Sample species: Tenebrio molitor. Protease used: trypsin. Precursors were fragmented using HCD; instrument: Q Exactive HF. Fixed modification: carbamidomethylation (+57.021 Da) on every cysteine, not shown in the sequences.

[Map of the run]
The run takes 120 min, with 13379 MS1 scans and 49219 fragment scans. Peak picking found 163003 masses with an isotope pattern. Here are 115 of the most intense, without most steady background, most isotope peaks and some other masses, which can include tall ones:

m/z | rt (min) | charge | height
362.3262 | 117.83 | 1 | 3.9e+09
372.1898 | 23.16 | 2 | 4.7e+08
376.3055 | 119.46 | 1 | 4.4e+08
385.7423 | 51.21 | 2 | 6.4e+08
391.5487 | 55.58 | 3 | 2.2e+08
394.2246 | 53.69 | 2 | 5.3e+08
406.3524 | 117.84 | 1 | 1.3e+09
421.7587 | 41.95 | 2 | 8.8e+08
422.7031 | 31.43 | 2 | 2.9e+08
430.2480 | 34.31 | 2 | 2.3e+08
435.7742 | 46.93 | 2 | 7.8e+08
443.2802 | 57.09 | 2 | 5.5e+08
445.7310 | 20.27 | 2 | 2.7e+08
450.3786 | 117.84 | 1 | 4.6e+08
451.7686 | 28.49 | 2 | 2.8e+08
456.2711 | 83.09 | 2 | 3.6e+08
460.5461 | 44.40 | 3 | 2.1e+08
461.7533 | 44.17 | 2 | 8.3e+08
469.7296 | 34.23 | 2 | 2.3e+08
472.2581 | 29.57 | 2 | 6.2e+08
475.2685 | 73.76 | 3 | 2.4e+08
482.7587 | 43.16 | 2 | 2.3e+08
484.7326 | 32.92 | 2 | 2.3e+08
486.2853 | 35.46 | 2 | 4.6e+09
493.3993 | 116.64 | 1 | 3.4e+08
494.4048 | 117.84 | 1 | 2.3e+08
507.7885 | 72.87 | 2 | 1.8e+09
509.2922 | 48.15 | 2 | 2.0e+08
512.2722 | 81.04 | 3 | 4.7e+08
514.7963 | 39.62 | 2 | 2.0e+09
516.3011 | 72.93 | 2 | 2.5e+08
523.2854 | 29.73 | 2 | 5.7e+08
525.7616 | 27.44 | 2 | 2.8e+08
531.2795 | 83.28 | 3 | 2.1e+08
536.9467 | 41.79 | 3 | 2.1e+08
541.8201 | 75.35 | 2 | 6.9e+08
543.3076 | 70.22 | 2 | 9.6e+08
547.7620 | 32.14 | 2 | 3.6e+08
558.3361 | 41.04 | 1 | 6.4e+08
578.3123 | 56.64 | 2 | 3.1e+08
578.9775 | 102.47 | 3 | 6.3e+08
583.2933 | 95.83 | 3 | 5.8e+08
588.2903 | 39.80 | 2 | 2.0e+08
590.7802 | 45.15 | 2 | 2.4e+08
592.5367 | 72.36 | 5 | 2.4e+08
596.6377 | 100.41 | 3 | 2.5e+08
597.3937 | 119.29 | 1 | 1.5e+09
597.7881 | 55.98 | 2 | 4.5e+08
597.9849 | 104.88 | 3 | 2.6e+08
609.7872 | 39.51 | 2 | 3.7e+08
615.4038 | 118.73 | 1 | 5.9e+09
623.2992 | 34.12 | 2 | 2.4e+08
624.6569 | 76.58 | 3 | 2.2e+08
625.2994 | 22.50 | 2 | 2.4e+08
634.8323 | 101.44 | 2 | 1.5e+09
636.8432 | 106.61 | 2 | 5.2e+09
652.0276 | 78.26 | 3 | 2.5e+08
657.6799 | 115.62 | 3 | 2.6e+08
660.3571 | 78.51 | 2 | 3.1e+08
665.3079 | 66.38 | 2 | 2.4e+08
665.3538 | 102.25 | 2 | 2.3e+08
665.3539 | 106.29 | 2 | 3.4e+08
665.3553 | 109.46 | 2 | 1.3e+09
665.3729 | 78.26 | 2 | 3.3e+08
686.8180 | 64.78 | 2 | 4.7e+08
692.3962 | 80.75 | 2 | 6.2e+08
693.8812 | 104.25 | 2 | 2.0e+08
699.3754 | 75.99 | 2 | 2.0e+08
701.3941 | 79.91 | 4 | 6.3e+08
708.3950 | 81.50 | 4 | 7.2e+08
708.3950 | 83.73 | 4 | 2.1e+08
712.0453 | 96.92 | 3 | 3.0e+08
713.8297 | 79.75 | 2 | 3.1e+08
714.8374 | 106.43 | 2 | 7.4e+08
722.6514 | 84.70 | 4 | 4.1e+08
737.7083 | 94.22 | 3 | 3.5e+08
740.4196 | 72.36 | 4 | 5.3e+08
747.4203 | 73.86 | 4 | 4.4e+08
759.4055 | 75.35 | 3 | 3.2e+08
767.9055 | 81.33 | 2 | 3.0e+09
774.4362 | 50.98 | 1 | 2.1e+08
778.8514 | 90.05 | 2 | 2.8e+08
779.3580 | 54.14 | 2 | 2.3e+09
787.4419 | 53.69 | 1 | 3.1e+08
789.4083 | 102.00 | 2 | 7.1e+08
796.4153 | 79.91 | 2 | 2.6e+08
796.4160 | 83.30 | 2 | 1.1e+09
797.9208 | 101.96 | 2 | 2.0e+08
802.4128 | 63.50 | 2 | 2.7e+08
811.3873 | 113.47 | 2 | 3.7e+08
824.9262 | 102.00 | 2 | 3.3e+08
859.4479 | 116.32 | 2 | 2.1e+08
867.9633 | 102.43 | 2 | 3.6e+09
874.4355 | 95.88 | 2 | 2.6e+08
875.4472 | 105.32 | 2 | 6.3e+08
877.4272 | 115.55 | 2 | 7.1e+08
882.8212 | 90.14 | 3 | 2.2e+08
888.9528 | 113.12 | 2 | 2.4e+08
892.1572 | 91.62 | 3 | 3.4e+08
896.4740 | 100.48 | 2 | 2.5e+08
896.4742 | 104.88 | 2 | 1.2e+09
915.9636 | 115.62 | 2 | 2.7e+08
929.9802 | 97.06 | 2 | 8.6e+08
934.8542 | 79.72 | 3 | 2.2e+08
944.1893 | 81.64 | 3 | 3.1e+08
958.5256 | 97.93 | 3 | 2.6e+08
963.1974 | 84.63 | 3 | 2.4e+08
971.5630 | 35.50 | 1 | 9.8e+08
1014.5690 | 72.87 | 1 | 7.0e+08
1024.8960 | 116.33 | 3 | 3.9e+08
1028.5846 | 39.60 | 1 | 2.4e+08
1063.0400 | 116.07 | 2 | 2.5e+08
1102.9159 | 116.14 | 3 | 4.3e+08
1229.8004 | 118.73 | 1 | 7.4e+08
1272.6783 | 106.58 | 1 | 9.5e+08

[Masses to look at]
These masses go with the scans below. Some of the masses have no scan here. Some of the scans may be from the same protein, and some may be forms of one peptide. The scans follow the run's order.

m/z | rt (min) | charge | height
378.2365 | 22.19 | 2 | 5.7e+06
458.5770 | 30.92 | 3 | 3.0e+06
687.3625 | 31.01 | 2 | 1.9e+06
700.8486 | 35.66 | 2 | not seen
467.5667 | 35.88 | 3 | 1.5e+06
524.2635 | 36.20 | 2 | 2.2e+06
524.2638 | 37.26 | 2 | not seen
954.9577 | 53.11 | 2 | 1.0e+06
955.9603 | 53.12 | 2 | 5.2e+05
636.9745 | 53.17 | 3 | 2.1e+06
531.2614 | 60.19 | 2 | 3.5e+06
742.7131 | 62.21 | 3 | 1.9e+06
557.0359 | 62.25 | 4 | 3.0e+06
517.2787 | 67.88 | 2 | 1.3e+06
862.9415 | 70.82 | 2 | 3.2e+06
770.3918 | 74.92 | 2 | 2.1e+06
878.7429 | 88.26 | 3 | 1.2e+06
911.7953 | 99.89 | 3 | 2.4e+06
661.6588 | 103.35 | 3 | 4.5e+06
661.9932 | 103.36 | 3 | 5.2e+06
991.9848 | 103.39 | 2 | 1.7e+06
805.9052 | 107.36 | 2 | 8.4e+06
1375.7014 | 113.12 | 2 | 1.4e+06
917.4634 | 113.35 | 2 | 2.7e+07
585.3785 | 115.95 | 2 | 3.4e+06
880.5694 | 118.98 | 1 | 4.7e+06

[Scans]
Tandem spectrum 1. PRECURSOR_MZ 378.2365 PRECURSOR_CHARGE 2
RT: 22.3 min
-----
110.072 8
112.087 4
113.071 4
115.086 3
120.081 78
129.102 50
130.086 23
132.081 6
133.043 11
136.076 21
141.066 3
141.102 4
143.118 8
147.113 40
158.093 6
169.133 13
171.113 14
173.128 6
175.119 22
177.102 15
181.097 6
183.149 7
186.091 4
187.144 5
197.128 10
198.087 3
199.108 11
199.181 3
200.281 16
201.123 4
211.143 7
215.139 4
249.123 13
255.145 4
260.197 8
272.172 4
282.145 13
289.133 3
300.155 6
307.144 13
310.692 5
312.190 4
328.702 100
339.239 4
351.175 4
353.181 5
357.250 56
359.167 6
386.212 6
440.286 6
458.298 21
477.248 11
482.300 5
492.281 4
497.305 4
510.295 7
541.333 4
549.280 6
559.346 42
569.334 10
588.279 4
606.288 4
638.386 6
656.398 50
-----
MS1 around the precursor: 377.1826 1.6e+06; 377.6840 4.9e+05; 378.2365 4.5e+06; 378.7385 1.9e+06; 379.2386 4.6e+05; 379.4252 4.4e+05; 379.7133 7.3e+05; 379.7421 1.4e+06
Interpretation: VPTTPLK (confident)
From: Calponin-homology (CH) domain-containing protein (GEV33_006062, A0A8J6HDC3)
Peak annotations: y1-H2O at 129.102 | y1-NH3 at 130.086 | y1 at 147.113 | a2 at 169.133 | int. PT-CO at 171.113 | int. PT-H2O at 181.097 | int. PL-CO at 183.149 | b2 at 197.128 | int. PT at 199.108 | int. PL at 211.143 | y2 at 260.197 | int. PTT-H2O at 282.145 | int. PTT at 300.155 | int. TPL at 312.190 | y6^2 at 328.702 | y3-H2O at 339.239 | y3 at 357.250 | y4-H2O at 440.286 | y4 at 458.298 | int. PTTPL at 510.295 | y5-H2O at 541.333 | y5 at 559.346 | y6-H2O at 638.386 | y6 at 656.398

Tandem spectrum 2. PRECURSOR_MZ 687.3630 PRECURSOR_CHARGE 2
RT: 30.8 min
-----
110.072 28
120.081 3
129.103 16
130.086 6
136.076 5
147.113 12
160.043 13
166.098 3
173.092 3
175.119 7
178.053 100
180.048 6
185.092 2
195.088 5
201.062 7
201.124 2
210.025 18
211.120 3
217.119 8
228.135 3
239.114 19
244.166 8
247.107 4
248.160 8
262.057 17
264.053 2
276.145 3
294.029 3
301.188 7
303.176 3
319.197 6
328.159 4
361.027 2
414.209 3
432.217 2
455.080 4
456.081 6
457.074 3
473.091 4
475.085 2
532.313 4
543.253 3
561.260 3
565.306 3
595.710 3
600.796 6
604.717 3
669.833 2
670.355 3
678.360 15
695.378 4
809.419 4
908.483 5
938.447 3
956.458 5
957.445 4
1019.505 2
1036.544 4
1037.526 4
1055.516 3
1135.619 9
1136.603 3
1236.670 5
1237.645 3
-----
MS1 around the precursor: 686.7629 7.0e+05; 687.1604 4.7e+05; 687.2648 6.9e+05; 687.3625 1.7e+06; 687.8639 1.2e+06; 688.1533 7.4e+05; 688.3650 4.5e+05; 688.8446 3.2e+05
Interpretation: HTVQVNYGGVATK (confident)
From: Calponin-homology (CH) domain-containing protein (GEV33_006062, A0A8J6HDC3)
Peak annotations: immonium H at 110.072 | y1-H2O at 129.103 | y1-NH3 at 130.086 | immonium Y at 136.076 | y1 at 147.113 | a2 at 211.120 | int. GVA at 228.135 | b2 at 239.114 | y2 at 248.160 | y3-H2O at 301.188 | y3 at 319.197 | y6 at 532.313 | b5 at 565.306 | precursor-H2O^2 at 678.360 | y7 at 695.378 | y8 at 809.419 | y9 at 908.483 | b9-H2O at 938.447 | b9 at 956.458 | y10-NH3 at 1019.505 | y10 at 1036.544 | b10-H2O at 1037.526 | b10 at 1055.516 | y11 at 1135.619 | y12 at 1236.670

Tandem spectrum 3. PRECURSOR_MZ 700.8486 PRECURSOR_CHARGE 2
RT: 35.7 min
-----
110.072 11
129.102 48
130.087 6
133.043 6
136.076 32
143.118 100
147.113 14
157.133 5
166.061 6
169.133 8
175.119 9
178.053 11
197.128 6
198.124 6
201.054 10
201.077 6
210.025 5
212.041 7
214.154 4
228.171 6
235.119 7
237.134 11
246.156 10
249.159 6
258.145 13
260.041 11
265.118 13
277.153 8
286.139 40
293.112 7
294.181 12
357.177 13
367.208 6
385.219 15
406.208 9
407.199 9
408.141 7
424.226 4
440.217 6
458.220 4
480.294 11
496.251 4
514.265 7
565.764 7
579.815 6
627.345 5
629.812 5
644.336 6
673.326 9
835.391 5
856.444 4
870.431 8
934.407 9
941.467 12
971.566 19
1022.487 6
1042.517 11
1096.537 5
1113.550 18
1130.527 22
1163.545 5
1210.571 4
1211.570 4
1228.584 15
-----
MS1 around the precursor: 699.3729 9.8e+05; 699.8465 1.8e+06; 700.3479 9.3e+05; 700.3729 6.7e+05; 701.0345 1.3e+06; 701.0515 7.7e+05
Interpretation: VHCFGPGVQDGVK with an M+1 precursor (doubtful)
From: Calponin-homology (CH) domain-containing protein (GEV33_006062, A0A8J6HDC3), if the peptide is right
Peak annotations: immonium H at 110.072 | y1-H2O at 129.102 | y1-NH3 at 130.087 | immonium C(cam) at 133.043 | y1 at 147.113 | y2-H2O at 228.171 | b2 at 237.134 | y6-H2O at 627.345 | y9 at 856.444 | y11 at 1163.545

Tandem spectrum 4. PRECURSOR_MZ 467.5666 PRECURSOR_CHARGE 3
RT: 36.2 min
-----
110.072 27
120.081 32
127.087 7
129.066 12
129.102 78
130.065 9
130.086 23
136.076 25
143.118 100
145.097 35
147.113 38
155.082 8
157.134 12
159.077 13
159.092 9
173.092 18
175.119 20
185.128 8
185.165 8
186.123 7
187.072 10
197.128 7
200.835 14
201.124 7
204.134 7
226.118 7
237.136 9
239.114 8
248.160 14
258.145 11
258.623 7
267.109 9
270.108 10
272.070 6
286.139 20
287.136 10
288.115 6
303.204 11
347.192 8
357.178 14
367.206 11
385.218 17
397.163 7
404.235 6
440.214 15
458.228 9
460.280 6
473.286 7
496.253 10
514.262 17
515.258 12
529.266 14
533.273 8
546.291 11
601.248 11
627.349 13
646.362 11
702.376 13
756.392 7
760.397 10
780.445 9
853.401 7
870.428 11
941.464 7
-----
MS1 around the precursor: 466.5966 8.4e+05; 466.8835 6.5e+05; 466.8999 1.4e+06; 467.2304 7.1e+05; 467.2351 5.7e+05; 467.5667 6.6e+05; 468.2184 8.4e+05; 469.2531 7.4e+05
Interpretation: VHCFGPGVQDGVK with an M+1 precursor (confident)
From: Calponin-homology (CH) domain-containing protein (GEV33_006062, A0A8J6HDC3)
Peak annotations: immonium H at 110.072 | immonium F at 120.081 | y1-H2O at 129.102 | y1-NH3 at 130.086 | y1 at 147.113 | b2 at 237.136 | y3 at 303.204 | b3 at 397.163 | y5-NH3 at 529.266 | y5 at 546.291 | b5 at 601.248 | y6-H2O at 627.349 | y7 at 702.376

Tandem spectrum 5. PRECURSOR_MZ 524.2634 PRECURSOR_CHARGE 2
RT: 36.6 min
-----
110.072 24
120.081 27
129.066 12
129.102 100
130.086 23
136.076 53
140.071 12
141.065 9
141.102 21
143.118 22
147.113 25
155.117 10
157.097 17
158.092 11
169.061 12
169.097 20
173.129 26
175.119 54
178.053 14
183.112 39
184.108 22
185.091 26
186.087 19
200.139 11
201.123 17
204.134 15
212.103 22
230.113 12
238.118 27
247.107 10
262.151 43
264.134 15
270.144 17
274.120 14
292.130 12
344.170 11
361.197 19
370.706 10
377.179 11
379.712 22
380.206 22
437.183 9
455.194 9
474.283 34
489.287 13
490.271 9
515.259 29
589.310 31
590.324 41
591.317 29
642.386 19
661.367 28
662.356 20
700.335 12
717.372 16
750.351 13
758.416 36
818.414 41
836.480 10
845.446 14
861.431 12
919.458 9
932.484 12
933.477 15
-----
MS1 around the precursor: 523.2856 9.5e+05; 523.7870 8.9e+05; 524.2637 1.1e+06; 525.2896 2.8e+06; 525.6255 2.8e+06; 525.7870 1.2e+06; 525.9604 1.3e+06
Interpretation: QTTQDIWR (confident)
From: Calponin-homology (CH) domain-containing protein (GEV33_006062, A0A8J6HDC3)
Peak annotations: y1-NH3 at 158.092 | y1 at 175.119 | b2-H2O at 212.103 | b2 at 230.113 | y2-NH3 at 344.170 | y2 at 361.197 | y3 at 474.283 | precursor-H2O^2 at 515.259 | y4 at 589.310 | y5-NH3 at 700.335 | y5 at 717.372 | y6 at 818.414 | y7 at 919.458
Apparently also in the isolation window: LSSPATLNSR (2+), giving b2 at 201.123 | y2 at 262.151 | y5 at 590.324 | y6 at 661.367 | y7 at 758.416 | y8 at 845.446 | y9 at 932.484

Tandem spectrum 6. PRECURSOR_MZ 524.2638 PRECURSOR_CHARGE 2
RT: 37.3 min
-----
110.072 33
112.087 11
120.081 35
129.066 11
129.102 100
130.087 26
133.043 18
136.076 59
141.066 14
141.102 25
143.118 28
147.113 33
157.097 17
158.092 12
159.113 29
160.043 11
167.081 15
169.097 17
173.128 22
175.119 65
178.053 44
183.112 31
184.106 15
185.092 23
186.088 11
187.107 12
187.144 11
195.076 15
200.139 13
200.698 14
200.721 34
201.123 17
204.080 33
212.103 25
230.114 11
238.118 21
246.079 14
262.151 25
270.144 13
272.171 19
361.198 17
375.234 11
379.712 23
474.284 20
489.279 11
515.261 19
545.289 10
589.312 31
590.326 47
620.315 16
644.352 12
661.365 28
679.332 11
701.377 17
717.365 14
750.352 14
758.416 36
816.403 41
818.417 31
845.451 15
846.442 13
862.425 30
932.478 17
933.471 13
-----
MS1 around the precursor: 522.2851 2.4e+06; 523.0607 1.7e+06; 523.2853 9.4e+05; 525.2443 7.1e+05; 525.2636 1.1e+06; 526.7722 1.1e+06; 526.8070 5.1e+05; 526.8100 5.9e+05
The same precursor as scan 5. Recurring here: scan 5's b2, y1, y2, y3, y4, y5 and y6.
Interpretation: QTTQDIWR (confident)
From: Calponin-homology (CH) domain-containing protein (GEV33_006062, A0A8J6HDC3)
Peak annotations: immonium R-NH3 at 112.087 | y1-NH3 at 158.092 | y1 at 175.119 | b2-H2O at 212.103 | b2 at 230.114 | y2 at 361.198 | y3 at 474.284 | precursor-H2O^2 at 515.261 | y4 at 589.312 | y5 at 717.365 | y6 at 818.417
Apparently also in the isolation window: LSSPATLNSR (2+), giving b2 at 201.123 | y2 at 262.151 | y4 at 489.279 | y5 at 590.326 | y6 at 661.365 | y7 at 758.416 | y8 at 845.451 | y9 at 932.478

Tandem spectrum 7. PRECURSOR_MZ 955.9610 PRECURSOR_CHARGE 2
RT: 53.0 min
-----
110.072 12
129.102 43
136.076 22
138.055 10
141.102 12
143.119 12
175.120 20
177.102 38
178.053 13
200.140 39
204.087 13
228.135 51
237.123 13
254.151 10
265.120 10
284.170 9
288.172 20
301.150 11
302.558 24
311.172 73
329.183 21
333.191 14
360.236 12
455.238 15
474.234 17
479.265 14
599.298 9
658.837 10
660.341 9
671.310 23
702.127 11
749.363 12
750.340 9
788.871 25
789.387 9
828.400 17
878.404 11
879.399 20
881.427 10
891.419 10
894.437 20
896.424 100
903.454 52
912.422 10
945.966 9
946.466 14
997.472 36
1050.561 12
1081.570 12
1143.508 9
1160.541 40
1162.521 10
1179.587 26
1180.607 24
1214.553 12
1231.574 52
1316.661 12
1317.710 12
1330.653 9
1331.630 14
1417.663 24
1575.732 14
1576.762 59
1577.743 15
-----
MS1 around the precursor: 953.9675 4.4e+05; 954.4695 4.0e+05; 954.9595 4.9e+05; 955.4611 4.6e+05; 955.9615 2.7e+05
Interpretation: NLTYSVAYTPQSEGNHK with an M+2 precursor (confident)
From: Calponin-homology (CH) domain-containing protein (GEV33_006062, A0A8J6HDC3)
Peak annotations: immonium H at 110.072 | y1-H2O at 129.102 | immonium Y at 136.076 | a2 at 200.140 | b2 at 228.135 | int. TY-CO at 237.123 | int. TY at 265.120 | y2 at 284.170 | b3-H2O at 311.172 | b3 at 329.183 | y4 at 455.238 | b4-H2O at 474.234 | b6-H2O at 660.341 | y6 at 671.310 | y8-H2O at 878.404 | y8-NH3 at 879.399 | b8-H2O at 894.437 | y8 at 896.424 | y9 at 997.472 | y10-NH3 at 1143.508 | y10 at 1160.541 | y11-NH3 at 1214.553 | y11 at 1231.574 | y12 at 1330.653 | y13 at 1417.663

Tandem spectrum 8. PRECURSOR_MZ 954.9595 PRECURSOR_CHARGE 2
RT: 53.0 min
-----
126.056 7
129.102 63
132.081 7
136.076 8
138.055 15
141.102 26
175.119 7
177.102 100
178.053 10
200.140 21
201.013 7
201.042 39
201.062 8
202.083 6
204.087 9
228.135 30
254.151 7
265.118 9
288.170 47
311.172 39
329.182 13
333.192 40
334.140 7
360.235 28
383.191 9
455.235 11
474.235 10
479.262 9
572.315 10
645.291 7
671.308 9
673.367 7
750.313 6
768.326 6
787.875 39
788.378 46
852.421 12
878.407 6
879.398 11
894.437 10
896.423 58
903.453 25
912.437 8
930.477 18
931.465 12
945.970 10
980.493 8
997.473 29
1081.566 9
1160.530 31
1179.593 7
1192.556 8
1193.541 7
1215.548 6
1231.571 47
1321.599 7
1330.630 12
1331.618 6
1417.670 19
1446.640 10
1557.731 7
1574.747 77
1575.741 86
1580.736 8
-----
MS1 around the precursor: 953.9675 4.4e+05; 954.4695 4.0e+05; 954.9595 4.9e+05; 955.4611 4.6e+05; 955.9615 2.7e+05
Interpretation: NLTYSVAYTPQSEGNHK (confident)
From: Calponin-homology (CH) domain-containing protein (GEV33_006062, A0A8J6HDC3)
Peak annotations: y1-H2O at 129.102 | immonium Y at 136.076 | a2 at 200.140 | b2 at 228.135 | b3-H2O at 311.172 | b3 at 329.182 | y4 at 455.235 | b4-H2O at 474.235 | y6 at 671.308 | y8-H2O at 878.407 | y8-NH3 at 879.398 | b8-H2O at 894.437 | y8 at 896.423 | b8 at 912.437 | y9 at 997.473 | y10 at 1160.530 | y11 at 1231.571 | y12 at 1330.630 | y13 at 1417.670 | y14 at 1580.736

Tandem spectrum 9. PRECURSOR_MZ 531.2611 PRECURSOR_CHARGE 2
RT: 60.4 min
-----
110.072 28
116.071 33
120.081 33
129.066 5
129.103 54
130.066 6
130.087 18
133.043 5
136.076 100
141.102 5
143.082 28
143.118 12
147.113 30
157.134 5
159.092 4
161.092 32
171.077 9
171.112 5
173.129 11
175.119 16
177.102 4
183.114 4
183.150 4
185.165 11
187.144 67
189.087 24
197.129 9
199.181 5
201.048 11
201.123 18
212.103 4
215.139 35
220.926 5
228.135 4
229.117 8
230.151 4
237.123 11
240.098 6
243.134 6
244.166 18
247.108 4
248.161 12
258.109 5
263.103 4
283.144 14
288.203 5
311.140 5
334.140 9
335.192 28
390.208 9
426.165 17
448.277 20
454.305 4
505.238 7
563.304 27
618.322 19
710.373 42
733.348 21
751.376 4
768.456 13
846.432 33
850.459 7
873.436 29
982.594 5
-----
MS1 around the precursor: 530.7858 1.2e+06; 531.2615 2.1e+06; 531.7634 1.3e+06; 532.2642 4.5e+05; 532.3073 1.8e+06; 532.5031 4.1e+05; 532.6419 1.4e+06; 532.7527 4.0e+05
Interpretation: STYFDISTK (confident)
From: Calponin-homology (CH) domain-containing protein (GEV33_006062, A0A8J6HDC3)
Peak annotations: immonium F at 120.081 | y1-H2O at 129.103 | y1-NH3 at 130.087 | immonium Y at 136.076 | y1 at 147.113 | a2 at 161.092 | b2-H2O at 171.077 | int. IS-CO at 173.129 | int. IS-H2O at 183.114 | b2 at 189.087 | int. IS at 201.123 | int. DI at 229.117 | y2-H2O at 230.151 | y2 at 248.161 | int. FD at 263.103 | int. YF-CO at 283.144 | int. YF at 311.140 | b3-H2O at 334.140 | y3 at 335.192 | int. YFD at 426.165 | y4 at 448.277 | y5 at 563.304 | y6 at 710.373 | y7 at 873.436
Apparently also in the isolation window: TLLDIDNTR (2+), giving y1 at 175.119 | b2 at 215.139 | y3 at 390.208 | y4 at 505.238 | y5 at 618.322 | y6 at 733.348 | y7 at 846.432

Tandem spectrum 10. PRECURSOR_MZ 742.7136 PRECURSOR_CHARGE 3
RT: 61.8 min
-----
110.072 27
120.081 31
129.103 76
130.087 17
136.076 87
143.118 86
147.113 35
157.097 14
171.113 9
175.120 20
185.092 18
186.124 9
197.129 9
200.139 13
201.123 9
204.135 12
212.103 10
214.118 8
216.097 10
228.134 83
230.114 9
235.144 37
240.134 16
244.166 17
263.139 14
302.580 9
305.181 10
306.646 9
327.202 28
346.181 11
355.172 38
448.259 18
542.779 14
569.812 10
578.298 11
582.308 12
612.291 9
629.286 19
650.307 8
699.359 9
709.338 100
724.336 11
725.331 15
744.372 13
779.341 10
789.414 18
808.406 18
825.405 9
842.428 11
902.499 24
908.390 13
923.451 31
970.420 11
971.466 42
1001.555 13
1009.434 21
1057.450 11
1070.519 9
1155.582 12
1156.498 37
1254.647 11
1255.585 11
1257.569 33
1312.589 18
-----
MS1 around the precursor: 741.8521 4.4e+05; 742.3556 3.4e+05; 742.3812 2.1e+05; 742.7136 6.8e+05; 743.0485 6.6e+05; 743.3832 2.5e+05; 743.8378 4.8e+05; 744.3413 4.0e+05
Interpretation: LTEKPDGTIEAVYVPHEGNR with an M+1 precursor (fairly confident)
From: Calponin-homology (CH) domain-containing protein (GEV33_006062, A0A8J6HDC3)
Peak annotations: immonium H at 110.072 | immonium Y at 136.076 | y1 at 175.120 | b2-H2O at 197.129 | y5^2 at 306.646 | y3 at 346.181 | y6^2 at 355.172 | b10^2 at 542.779 | b11^2 at 578.298 | y5 at 612.291 | y6 at 709.338 | y7 at 808.406 | b8-NH3 at 825.405 | b8 at 842.428 | y8 at 971.466 | y9 at 1070.519 | b11 at 1155.582 | b12 at 1254.647

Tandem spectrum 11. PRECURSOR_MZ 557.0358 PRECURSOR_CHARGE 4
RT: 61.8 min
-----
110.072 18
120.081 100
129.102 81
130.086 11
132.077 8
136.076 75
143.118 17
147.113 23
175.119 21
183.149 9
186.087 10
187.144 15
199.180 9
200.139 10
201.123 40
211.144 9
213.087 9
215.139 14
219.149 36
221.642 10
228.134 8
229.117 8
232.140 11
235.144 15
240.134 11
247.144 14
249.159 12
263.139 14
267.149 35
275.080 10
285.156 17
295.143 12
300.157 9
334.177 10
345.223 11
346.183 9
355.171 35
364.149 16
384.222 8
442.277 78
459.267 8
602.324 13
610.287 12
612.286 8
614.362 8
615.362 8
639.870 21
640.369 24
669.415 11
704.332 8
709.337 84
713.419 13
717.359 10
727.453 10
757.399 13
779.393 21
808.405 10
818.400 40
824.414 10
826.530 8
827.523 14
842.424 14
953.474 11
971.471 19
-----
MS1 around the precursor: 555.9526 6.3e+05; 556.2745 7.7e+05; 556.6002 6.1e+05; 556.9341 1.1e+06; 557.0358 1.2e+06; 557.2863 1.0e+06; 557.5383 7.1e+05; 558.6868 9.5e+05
Interpretation: LTEKPDGTIEAVYVPHEGNR (fairly confident)
From: Calponin-homology (CH) domain-containing protein (GEV33_006062, A0A8J6HDC3)
Peak annotations: immonium H at 110.072 | immonium Y at 136.076 | y1 at 175.119 | a2 at 187.144 | b2 at 215.139 | int. EAV at 300.157 | int. AVY at 334.177 | y3 at 346.183 | y6^2 at 355.171 | y5 at 612.286 | y6 at 709.337 | y7 at 808.405 | b8-H2O at 824.414 | b8 at 842.424 | y8 at 971.471

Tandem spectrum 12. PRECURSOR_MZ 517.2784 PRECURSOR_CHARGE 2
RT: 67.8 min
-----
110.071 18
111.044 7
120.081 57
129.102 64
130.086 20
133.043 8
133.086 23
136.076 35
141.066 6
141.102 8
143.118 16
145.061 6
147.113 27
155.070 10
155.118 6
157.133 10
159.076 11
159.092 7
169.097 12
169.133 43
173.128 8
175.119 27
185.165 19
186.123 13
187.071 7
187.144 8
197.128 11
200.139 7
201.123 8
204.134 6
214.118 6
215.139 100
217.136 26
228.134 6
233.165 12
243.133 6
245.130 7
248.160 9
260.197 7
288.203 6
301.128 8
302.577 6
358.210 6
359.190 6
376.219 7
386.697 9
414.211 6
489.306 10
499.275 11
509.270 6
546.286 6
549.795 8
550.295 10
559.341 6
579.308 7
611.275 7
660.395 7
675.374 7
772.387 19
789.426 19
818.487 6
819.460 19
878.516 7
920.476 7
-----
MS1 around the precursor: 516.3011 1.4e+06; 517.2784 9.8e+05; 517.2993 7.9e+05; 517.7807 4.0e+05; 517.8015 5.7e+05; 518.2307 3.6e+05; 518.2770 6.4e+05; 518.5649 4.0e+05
Interpretation: LMNWIQTK (confident)
From: Calponin-homology (CH) domain-containing protein (GEV33_006062, A0A8J6HDC3)
Peak annotations: y1-H2O at 129.102 | y1-NH3 at 130.086 | y1 at 147.113 | immonium W at 159.092 | a2 at 217.136 | b2 at 245.130 | y2 at 248.160 | y3-H2O at 358.210 | y3-NH3 at 359.190 | y3 at 376.219 | y6-NH3^2 at 386.697 | int. NWI at 414.211 | y4 at 489.306 | y5 at 675.374 | y6-NH3 at 772.387 | y6 at 789.426 | y7 at 920.476

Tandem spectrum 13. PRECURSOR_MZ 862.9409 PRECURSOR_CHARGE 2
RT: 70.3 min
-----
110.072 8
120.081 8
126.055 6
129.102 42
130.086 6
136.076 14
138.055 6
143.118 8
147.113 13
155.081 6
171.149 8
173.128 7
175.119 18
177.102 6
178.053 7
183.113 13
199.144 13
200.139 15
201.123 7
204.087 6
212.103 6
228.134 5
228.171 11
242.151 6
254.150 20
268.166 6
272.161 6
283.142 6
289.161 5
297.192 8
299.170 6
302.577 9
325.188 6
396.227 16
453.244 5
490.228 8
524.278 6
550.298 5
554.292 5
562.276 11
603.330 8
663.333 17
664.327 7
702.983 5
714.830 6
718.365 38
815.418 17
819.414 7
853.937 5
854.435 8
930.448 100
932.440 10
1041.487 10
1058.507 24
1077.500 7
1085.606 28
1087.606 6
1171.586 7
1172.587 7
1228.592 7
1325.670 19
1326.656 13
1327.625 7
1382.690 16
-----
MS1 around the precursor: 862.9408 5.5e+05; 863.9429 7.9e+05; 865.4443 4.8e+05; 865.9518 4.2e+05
Interpretation: VTAAGPGLQPDGVCINR (confident)
From: Calponin-homology (CH) domain-containing protein (GEV33_006062, A0A8J6HDC3)
Peak annotations: int. GP at 155.081 | a2 at 173.128 | y1 at 175.119 | b2-H2O at 183.113 | int. IN-CO at 200.139 | b2 at 201.123 | int. GPG at 212.103 | int. IN at 228.134 | int. LQ at 242.151 | b3-H2O at 254.150 | int. PGL at 268.166 | b3 at 272.161 | int. AGPG at 283.142 | y2 at 289.161 | int. GLQ at 299.170 | b4-H2O at 325.188 | b7 at 554.292 | y4 at 562.276 | y12^2 at 663.333 | y6 at 718.365 | precursor-H2O^2 at 853.937 | precursor-NH3^2 at 854.435 | y8 at 930.448 | y9-NH3 at 1041.487 | y9 at 1058.507 | y10 at 1171.586 | y10 iso1 at 1172.587 | y12 at 1325.670 | y13 at 1382.690

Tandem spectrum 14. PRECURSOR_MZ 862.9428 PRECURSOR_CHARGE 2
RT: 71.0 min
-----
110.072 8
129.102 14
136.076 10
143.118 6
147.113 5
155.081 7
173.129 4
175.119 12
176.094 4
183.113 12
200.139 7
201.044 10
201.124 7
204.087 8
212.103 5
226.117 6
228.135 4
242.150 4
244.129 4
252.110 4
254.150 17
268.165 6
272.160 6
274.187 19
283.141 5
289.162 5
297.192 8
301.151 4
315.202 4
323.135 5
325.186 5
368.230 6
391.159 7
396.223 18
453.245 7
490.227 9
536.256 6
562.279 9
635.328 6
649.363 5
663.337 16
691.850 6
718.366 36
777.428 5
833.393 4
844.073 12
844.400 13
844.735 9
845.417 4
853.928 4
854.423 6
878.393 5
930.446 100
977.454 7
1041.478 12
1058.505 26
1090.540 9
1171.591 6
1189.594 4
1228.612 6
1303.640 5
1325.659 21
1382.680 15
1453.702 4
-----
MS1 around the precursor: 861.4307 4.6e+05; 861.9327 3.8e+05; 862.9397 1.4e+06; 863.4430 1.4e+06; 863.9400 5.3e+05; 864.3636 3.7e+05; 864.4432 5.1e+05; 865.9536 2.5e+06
The same precursor as scan 13. Recurring here: scan 13's y4, y6, y8, y9, y10, y12, y12^2 and y13.
Interpretation: VTAAGPGLQPDGVCINR (confident)
From: Calponin-homology (CH) domain-containing protein (GEV33_006062, A0A8J6HDC3)
Peak annotations: int. GP at 155.081 | a2 at 173.129 | y1 at 175.119 | b2-H2O at 183.113 | int. IN-CO at 200.139 | b2 at 201.124 | int. GPG at 212.103 | int. QP at 226.117 | int. IN at 228.135 | int. LQ at 242.150 | int. TAA at 244.129 | b3-H2O at 254.150 | int. PGL at 268.165 | b3 at 272.160 | int. AGPG at 283.141 | y2 at 289.162 | int. TAAG at 301.151 | b4-H2O at 325.186 | int. PGLQ at 396.223 | y4 at 562.279 | b8-H2O at 649.363 | y12^2 at 663.337 | y13^2 at 691.850 | y6 at 718.366 | b9-H2O at 777.428 | y7 at 833.393 | precursor-H2O^2 at 853.928 | precursor-NH3^2 at 854.423 | y8 at 930.446 | y9-NH3 at 1041.478 | y9 at 1058.505 | y10 at 1171.591 | y11 at 1228.612 | y12 at 1325.659 | y13 at 1382.680 | y14 at 1453.702

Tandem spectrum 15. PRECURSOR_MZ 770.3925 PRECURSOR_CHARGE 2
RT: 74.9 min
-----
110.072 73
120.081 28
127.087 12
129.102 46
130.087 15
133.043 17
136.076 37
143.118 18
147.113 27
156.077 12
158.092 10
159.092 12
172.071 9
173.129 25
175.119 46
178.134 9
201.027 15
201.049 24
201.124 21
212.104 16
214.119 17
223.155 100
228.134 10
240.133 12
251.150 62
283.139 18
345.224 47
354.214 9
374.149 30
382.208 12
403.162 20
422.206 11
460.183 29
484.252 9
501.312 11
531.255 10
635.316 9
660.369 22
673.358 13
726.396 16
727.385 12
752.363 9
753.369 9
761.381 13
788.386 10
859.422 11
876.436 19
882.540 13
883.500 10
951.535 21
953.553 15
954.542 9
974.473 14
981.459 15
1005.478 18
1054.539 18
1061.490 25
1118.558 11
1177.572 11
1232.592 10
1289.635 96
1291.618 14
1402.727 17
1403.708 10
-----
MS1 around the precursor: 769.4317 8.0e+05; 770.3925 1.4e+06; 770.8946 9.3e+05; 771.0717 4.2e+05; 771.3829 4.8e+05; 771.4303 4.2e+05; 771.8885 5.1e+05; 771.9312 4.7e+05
Interpretation: HIGNLETDLSDGLR (confident)
From: Calponin-homology (CH) domain-containing protein (GEV33_006062, A0A8J6HDC3)
Peak annotations: immonium H at 110.072 | y1-NH3 at 158.092 | int. GN at 172.071 | int. LS-CO at 173.129 | y1 at 175.119 | int. LS at 201.124 | a2 at 223.155 | int. NL at 228.134 | b2 at 251.150 | y3 at 345.224 | y6 at 660.369 | precursor-H2O^2 at 761.381 | y8-NH3 at 859.422 | y8 at 876.436 | y9 at 1005.478 | y10 at 1118.558 | b11-H2O at 1177.572 | y11 at 1232.592 | y12 at 1289.635 | y13 at 1402.727

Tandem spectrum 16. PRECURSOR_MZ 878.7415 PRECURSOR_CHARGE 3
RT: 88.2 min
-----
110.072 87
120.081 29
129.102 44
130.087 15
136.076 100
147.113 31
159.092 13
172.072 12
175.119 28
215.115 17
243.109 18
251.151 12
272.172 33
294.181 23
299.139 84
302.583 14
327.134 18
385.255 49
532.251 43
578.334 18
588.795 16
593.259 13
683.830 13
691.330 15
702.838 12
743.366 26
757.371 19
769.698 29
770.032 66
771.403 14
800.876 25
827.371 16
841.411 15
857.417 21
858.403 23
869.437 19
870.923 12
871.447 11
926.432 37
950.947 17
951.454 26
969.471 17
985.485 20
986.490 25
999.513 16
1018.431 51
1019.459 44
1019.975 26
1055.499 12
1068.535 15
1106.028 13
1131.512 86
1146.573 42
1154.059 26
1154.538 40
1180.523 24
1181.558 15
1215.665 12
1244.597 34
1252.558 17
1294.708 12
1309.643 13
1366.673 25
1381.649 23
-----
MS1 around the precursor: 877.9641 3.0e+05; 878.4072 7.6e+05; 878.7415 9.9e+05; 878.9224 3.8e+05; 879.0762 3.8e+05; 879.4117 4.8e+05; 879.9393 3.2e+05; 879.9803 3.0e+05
Interpretation: YYPTAHGEYAVHILCDNEDIPR with an M+1 precursor (confident)
From: Calponin-homology (CH) domain-containing protein (GEV33_006062, A0A8J6HDC3)
Peak annotations: immonium H at 110.072 | immonium Y at 136.076 | y1 at 175.119 | int. HI at 251.151 | y2 at 272.172 | a2 at 299.139 | b2 at 327.134 | y3 at 385.255 | y11^2 at 691.330 | y6 at 743.366 | y20^3 at 769.698 | y20^3 iso1 at 770.032 | y7 at 858.403 | y16^2 at 950.947 | y16^2 iso1 at 951.454 | y8 at 1018.431 | y9 at 1131.512 | y20^2 at 1154.059 | y10 at 1244.597 | b11 at 1252.558 | y11 at 1381.649

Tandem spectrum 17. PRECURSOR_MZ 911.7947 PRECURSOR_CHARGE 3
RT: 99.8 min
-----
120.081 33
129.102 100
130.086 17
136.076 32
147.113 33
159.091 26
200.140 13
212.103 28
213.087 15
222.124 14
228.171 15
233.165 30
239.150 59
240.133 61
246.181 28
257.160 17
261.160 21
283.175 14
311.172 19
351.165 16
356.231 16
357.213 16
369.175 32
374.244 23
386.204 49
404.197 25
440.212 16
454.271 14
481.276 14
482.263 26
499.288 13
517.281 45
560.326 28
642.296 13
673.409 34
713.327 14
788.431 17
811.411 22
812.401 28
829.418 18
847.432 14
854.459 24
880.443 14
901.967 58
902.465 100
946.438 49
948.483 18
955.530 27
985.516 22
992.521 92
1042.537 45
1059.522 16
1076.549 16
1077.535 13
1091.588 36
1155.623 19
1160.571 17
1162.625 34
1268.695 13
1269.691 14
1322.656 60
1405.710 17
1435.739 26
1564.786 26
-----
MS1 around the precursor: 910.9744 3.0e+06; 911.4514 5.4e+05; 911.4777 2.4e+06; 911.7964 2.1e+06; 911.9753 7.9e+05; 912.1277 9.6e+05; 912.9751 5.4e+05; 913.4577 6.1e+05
Interpretation: IFTEGAGEGYPDVQIIGPGGIKEPCK with an M+1 precursor (fairly confident)
From: Calponin-homology (CH) domain-containing protein (GEV33_006062, A0A8J6HDC3)
Peak annotations: immonium F at 120.081 | y1-H2O at 129.102 | y1-NH3 at 130.086 | immonium Y at 136.076 | y1 at 147.113 | a2 at 233.165 | b2 at 261.160 | y3 at 404.197 | y16^2 at 854.459 | y9 at 985.516 | y10 at 1042.537 | y11 at 1155.623 | y12 at 1268.695 | y12 iso1 at 1269.691

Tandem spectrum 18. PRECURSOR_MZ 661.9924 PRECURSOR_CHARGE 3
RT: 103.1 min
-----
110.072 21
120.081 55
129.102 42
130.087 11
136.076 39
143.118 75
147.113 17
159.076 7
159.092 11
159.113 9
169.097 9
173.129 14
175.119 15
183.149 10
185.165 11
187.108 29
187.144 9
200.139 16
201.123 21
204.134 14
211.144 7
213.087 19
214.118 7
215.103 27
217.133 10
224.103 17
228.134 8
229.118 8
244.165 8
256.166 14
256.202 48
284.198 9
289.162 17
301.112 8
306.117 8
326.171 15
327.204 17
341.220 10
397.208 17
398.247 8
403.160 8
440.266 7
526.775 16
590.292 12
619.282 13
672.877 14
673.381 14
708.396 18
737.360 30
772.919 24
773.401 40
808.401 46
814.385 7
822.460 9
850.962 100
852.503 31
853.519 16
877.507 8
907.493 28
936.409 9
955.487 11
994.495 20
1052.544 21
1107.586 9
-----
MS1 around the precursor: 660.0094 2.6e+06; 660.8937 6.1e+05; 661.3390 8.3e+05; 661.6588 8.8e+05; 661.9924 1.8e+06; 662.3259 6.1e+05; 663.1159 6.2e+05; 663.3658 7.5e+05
Interpretation: LPDLPIHNFTTDWNDGK with an M+1 precursor (leaning)
From: Calponin-homology (CH) domain-containing protein (GEV33_006062, A0A8J6HDC3), if the peptide is right
Peak annotations: immonium H at 110.072 | immonium F at 120.081 | y1-H2O at 129.102 | y1-NH3 at 130.087 | y1 at 147.113 | immonium W at 159.092 | a2 at 183.149 | y2-NH3 at 187.108 | y2 at 204.134 | b2 at 211.144 | b3 at 326.171 | y5 at 619.282 | y8 at 936.409

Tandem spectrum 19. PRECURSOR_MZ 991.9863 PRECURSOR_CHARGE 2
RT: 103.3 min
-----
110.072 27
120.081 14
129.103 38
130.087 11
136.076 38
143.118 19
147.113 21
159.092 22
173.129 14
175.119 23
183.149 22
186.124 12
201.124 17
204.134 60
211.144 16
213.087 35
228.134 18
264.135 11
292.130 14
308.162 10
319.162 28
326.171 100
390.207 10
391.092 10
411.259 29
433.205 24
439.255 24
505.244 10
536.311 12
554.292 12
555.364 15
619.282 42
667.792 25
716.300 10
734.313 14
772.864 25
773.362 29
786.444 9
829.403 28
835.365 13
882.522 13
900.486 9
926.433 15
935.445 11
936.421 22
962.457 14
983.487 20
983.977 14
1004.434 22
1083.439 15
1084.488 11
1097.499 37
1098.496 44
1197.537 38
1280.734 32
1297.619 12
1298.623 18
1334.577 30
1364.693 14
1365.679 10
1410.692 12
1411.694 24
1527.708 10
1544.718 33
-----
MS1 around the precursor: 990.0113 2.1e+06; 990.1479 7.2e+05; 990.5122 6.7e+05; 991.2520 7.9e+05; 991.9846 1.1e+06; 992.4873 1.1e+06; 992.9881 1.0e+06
Interpretation: LPDLPIHNFTTDWNDGK (confident)
From: Calponin-homology (CH) domain-containing protein (GEV33_006062, A0A8J6HDC3)
Peak annotations: immonium H at 110.072 | immonium F at 120.081 | y1-H2O at 129.103 | y1-NH3 at 130.087 | y1 at 147.113 | immonium W at 159.092 | a2 at 183.149 | y2-H2O at 186.124 | y2 at 204.134 | b2 at 211.144 | int. PD at 213.087 | b3-H2O at 308.162 | y3 at 319.162 | b3 at 326.171 | a4 at 411.259 | y4 at 433.205 | b4 at 439.255 | b5 at 536.311 | y5 at 619.282 | y11^2 at 667.792 | y6-H2O at 716.300 | y6 at 734.313 | y13^2 at 772.864 | y13^2 iso1 at 773.362 | b7 at 786.444 | y14^2 at 829.403 | y7 at 835.365 | b8 at 900.486 | y16-H2O^2 at 926.433 | y16^2 at 935.445 | y11 at 1334.577 | b12 at 1364.693 | y13 at 1544.718

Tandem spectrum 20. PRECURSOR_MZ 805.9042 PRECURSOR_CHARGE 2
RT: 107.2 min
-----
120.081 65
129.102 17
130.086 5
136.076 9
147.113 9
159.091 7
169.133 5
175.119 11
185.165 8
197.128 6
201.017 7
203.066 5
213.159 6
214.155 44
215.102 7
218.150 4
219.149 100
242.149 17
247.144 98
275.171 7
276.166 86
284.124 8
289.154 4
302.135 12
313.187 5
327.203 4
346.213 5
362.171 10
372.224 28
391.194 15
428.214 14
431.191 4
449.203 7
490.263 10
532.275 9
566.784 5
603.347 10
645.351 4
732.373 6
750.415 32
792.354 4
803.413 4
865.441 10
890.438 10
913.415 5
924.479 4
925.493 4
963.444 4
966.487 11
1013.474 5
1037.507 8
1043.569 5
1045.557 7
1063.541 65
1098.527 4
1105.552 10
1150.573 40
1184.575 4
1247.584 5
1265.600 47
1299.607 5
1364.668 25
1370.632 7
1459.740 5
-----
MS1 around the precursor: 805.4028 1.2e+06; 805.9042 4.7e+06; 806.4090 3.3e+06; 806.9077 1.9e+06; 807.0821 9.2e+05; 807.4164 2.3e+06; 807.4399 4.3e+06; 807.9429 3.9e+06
Interpretation: VFVDSPTDFLVDTR (confident)
From: Calponin-homology (CH) domain-containing protein (GEV33_006062, A0A8J6HDC3)
Peak annotations: immonium F at 120.081 | y1 at 175.119 | int. LV-CO at 185.165 | int. DS at 203.066 | int. LV at 213.159 | int. VD at 215.102 | a2 at 219.149 | b2 at 247.144 | y2 at 276.166 | int. VDS-H2O at 284.124 | int. VDS at 302.135 | b3 at 346.213 | int. FVD at 362.171 | y3 at 391.194 | int. FVDS at 449.203 | y4 at 490.263 | y9^2 at 532.275 | y10-H2O^2 at 566.784 | y5 at 603.347 | y6 at 750.415 | y7 at 865.441 | y8 at 966.487 | y9 at 1063.541 | y10 at 1150.573 | y11-H2O at 1247.584 | y11 at 1265.600 | y12 at 1364.668

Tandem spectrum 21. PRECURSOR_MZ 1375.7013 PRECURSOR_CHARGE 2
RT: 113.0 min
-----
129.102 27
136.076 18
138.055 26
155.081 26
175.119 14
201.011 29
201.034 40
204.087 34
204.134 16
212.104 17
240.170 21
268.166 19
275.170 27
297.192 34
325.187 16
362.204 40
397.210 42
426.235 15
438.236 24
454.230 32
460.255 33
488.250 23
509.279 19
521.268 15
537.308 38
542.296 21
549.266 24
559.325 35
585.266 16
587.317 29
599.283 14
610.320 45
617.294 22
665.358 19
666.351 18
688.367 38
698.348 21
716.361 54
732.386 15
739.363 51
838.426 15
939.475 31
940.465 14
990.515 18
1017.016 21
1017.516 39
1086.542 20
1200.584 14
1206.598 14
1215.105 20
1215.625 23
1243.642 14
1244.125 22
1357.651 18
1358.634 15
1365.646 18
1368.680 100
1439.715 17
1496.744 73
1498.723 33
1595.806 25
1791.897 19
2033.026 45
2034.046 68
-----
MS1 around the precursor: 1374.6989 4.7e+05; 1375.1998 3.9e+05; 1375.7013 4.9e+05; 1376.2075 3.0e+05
Interpretation: VYGPGIEPSGPVVGAPANFTVETFSAGK with an M+2 precursor (confident)
From: Calponin-homology (CH) domain-containing protein (GEV33_006062, A0A8J6HDC3)
Peak annotations: y1-H2O at 129.102 | immonium Y at 136.076 | int. GP at 155.081 | y2 at 204.134 | int. GPG at 212.104 | int. PGI at 268.166 | y3 at 275.170 | int. GPGI at 325.187 | y4 at 362.204 | int. PGIE at 397.210 | int. PSGPV at 438.236 | y5 at 509.279 | a6 at 559.325 | b6 at 587.317 | y6 at 610.320 | a7 at 688.367 | b7-H2O at 698.348 | b7 at 716.361 | y7 at 739.363 | y8 at 838.426 | y9 at 939.475 | y21^2 at 1017.016 | y21^2 iso1 at 1017.516 | y10 at 1086.542 | y11 at 1200.584 | y25-NH3^2 at 1206.598 | y25^2 at 1215.105 | y26^2 at 1243.642 | y13 at 1368.680 | y14 at 1439.715 | y15 at 1496.744 | y16 at 1595.806 | y18 at 1791.897 | y21 at 2033.026 | y21 iso1 at 2034.046

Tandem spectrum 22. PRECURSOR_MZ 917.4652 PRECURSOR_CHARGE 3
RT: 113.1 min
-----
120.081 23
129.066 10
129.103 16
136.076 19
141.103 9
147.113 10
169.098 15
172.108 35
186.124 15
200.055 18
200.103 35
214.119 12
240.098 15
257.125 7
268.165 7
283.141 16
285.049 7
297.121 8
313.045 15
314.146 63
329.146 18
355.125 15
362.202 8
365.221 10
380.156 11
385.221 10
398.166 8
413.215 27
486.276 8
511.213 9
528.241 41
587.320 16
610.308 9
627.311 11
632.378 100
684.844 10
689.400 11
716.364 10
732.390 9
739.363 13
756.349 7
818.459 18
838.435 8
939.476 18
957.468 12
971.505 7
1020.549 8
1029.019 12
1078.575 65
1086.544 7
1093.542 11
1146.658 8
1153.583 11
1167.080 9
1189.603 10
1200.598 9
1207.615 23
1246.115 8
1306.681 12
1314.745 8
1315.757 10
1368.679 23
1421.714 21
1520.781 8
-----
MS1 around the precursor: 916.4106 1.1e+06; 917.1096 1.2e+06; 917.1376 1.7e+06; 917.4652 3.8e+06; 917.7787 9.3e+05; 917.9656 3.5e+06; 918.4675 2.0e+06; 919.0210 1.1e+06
Interpretation: VYGPGIEPSGPVVGAPANFTVETFSAGK with an M+2 precursor (fairly confident)
From: Calponin-homology (CH) domain-containing protein (GEV33_006062, A0A8J6HDC3)
Peak annotations: immonium F at 120.081 | y1-H2O at 129.103 | immonium Y at 136.076 | y1 at 147.113 | y2-H2O at 186.124 | int. PGI at 268.165 | int. PAN at 283.141 | y4 at 362.202 | b6 at 587.320 | y6 at 610.308 | y12-H2O^2 at 627.311 | y13^2 at 684.844 | b7 at 716.364 | y7 at 739.363 | y8 at 838.435 | y9 at 939.476 | b10 at 957.468 | y10 at 1086.544 | b12 at 1153.583 | y11 at 1200.598 | y13 at 1368.679 | y14-H2O at 1421.714

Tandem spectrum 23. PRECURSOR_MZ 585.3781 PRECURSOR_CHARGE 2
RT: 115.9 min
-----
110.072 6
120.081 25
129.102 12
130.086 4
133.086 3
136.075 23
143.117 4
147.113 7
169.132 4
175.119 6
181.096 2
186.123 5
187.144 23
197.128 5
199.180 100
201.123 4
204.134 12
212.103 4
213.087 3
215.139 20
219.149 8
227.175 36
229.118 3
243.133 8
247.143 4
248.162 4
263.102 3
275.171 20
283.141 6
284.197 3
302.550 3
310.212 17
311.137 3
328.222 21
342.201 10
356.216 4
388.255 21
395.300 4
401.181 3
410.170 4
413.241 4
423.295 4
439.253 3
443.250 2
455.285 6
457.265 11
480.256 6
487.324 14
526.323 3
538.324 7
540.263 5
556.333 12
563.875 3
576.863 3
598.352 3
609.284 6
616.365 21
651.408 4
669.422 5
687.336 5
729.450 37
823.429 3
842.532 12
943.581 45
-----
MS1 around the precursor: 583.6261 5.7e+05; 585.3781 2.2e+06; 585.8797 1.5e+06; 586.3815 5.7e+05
Interpretation: LITLIEVLAGK (confident)
From: Calponin-homology (CH) domain-containing protein (GEV33_006062, A0A8J6HDC3)
Peak annotations: y1-H2O at 129.102 | y1-NH3 at 130.086 | y1 at 147.113 | y2-H2O at 186.123 | int. IT-CO at 187.144 | int. IT-H2O at 197.128 | a2 at 199.180 | int. EV-CO at 201.123 | y2 at 204.134 | int. IT at 215.139 | b2 at 227.175 | int. EV at 229.118 | int. IE at 243.133 | y3 at 275.171 | int. VLA at 284.197 | b3-H2O at 310.212 | b3 at 328.222 | int. IEV at 342.201 | int. LIE at 356.216 | y4 at 388.255 | int. EVLA at 413.241 | b4-H2O at 423.295 | int. LIEV at 455.285 | int. TLIE at 457.265 | y5 at 487.324 | precursor-NH3^2 at 576.863 | y6-H2O at 598.352 | y6 at 616.365 | y7 at 729.450 | y8 at 842.532 | y9 at 943.581

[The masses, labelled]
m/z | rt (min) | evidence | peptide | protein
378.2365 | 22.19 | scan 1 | VPTTPLK | Calponin-homology (CH) domain-containing protein (A0A8J6HDC3)
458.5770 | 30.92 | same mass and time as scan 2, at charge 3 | HTVQVNYGGVATK | Calponin-homology (CH) domain-containing protein (A0A8J6HDC3)
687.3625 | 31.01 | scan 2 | HTVQVNYGGVATK | Calponin-homology (CH) domain-containing protein (A0A8J6HDC3)
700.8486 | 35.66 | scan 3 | VHCFGPGVQDGVK with an M+1 precursor (only a guess) | Calponin-homology (CH) domain-containing protein (A0A8J6HDC3), if the peptide is right
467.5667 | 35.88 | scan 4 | VHCFGPGVQDGVK with an M+1 precursor | Calponin-homology (CH) domain-containing protein (A0A8J6HDC3)
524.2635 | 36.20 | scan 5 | QTTQDIWR | Calponin-homology (CH) domain-containing protein (A0A8J6HDC3)
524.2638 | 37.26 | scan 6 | QTTQDIWR | Calponin-homology (CH) domain-containing protein (A0A8J6HDC3)
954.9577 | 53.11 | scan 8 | NLTYSVAYTPQSEGNHK | Calponin-homology (CH) domain-containing protein (A0A8J6HDC3)
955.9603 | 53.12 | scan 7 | NLTYSVAYTPQSEGNHK with an M+2 precursor | Calponin-homology (CH) domain-containing protein (A0A8J6HDC3)
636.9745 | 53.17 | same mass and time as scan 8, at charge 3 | NLTYSVAYTPQSEGNHK | Calponin-homology (CH) domain-containing protein (A0A8J6HDC3)
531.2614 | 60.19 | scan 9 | STYFDISTK | Calponin-homology (CH) domain-containing protein (A0A8J6HDC3)
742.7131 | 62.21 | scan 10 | LTEKPDGTIEAVYVPHEGNR with an M+1 precursor | Calponin-homology (CH) domain-containing protein (A0A8J6HDC3)
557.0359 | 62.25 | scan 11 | LTEKPDGTIEAVYVPHEGNR | Calponin-homology (CH) domain-containing protein (A0A8J6HDC3)
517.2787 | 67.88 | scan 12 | LMNWIQTK | Calponin-homology (CH) domain-containing protein (A0A8J6HDC3)
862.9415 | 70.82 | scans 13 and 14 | VTAAGPGLQPDGVCINR | Calponin-homology (CH) domain-containing protein (A0A8J6HDC3)
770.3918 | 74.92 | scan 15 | HIGNLETDLSDGLR | Calponin-homology (CH) domain-containing protein (A0A8J6HDC3)
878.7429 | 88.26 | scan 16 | YYPTAHGEYAVHILCDNEDIPR with an M+1 precursor | Calponin-homology (CH) domain-containing protein (A0A8J6HDC3)
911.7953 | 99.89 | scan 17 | IFTEGAGEGYPDVQIIGPGGIKEPCK with an M+1 precursor | Calponin-homology (CH) domain-containing protein (A0A8J6HDC3)
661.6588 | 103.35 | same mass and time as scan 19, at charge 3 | LPDLPIHNFTTDWNDGK | Calponin-homology (CH) domain-containing protein (A0A8J6HDC3)
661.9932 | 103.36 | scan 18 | LPDLPIHNFTTDWNDGK with an M+1 precursor (uncertain) | Calponin-homology (CH) domain-containing protein (A0A8J6HDC3), if the peptide is right
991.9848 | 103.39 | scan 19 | LPDLPIHNFTTDWNDGK | Calponin-homology (CH) domain-containing protein (A0A8J6HDC3)
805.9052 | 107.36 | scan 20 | VFVDSPTDFLVDTR | Calponin-homology (CH) domain-containing protein (A0A8J6HDC3)
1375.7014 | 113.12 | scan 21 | VYGPGIEPSGPVVGAPANFTVETFSAGK with an M+2 precursor | Calponin-homology (CH) domain-containing protein (A0A8J6HDC3)
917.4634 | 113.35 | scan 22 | VYGPGIEPSGPVVGAPANFTVETFSAGK with an M+2 precursor | Calponin-homology (CH) domain-containing protein (A0A8J6HDC3)
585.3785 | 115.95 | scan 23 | LITLIEVLAGK | Calponin-homology (CH) domain-containing protein (A0A8J6HDC3)
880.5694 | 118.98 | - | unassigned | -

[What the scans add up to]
- Scans 1, 2, 4, 5, 6, 7, 8, 9, 10, 11, 12, 13, 14, 15, 16, 17, 19, 20, 21, 22 and 23: 16 peptides of Calponin-homology (CH) domain-containing protein (GEV33_006062, A0A8J6HDC3). These scans cover residues 87-111, 263-287, 382-409, 435-451, 480-505, 530-537, 599-624, 728-749, 815-847, 864-876, 943-949 and 1159-1172 of its 2642 residues. Scans 3 and 18 may belong here too.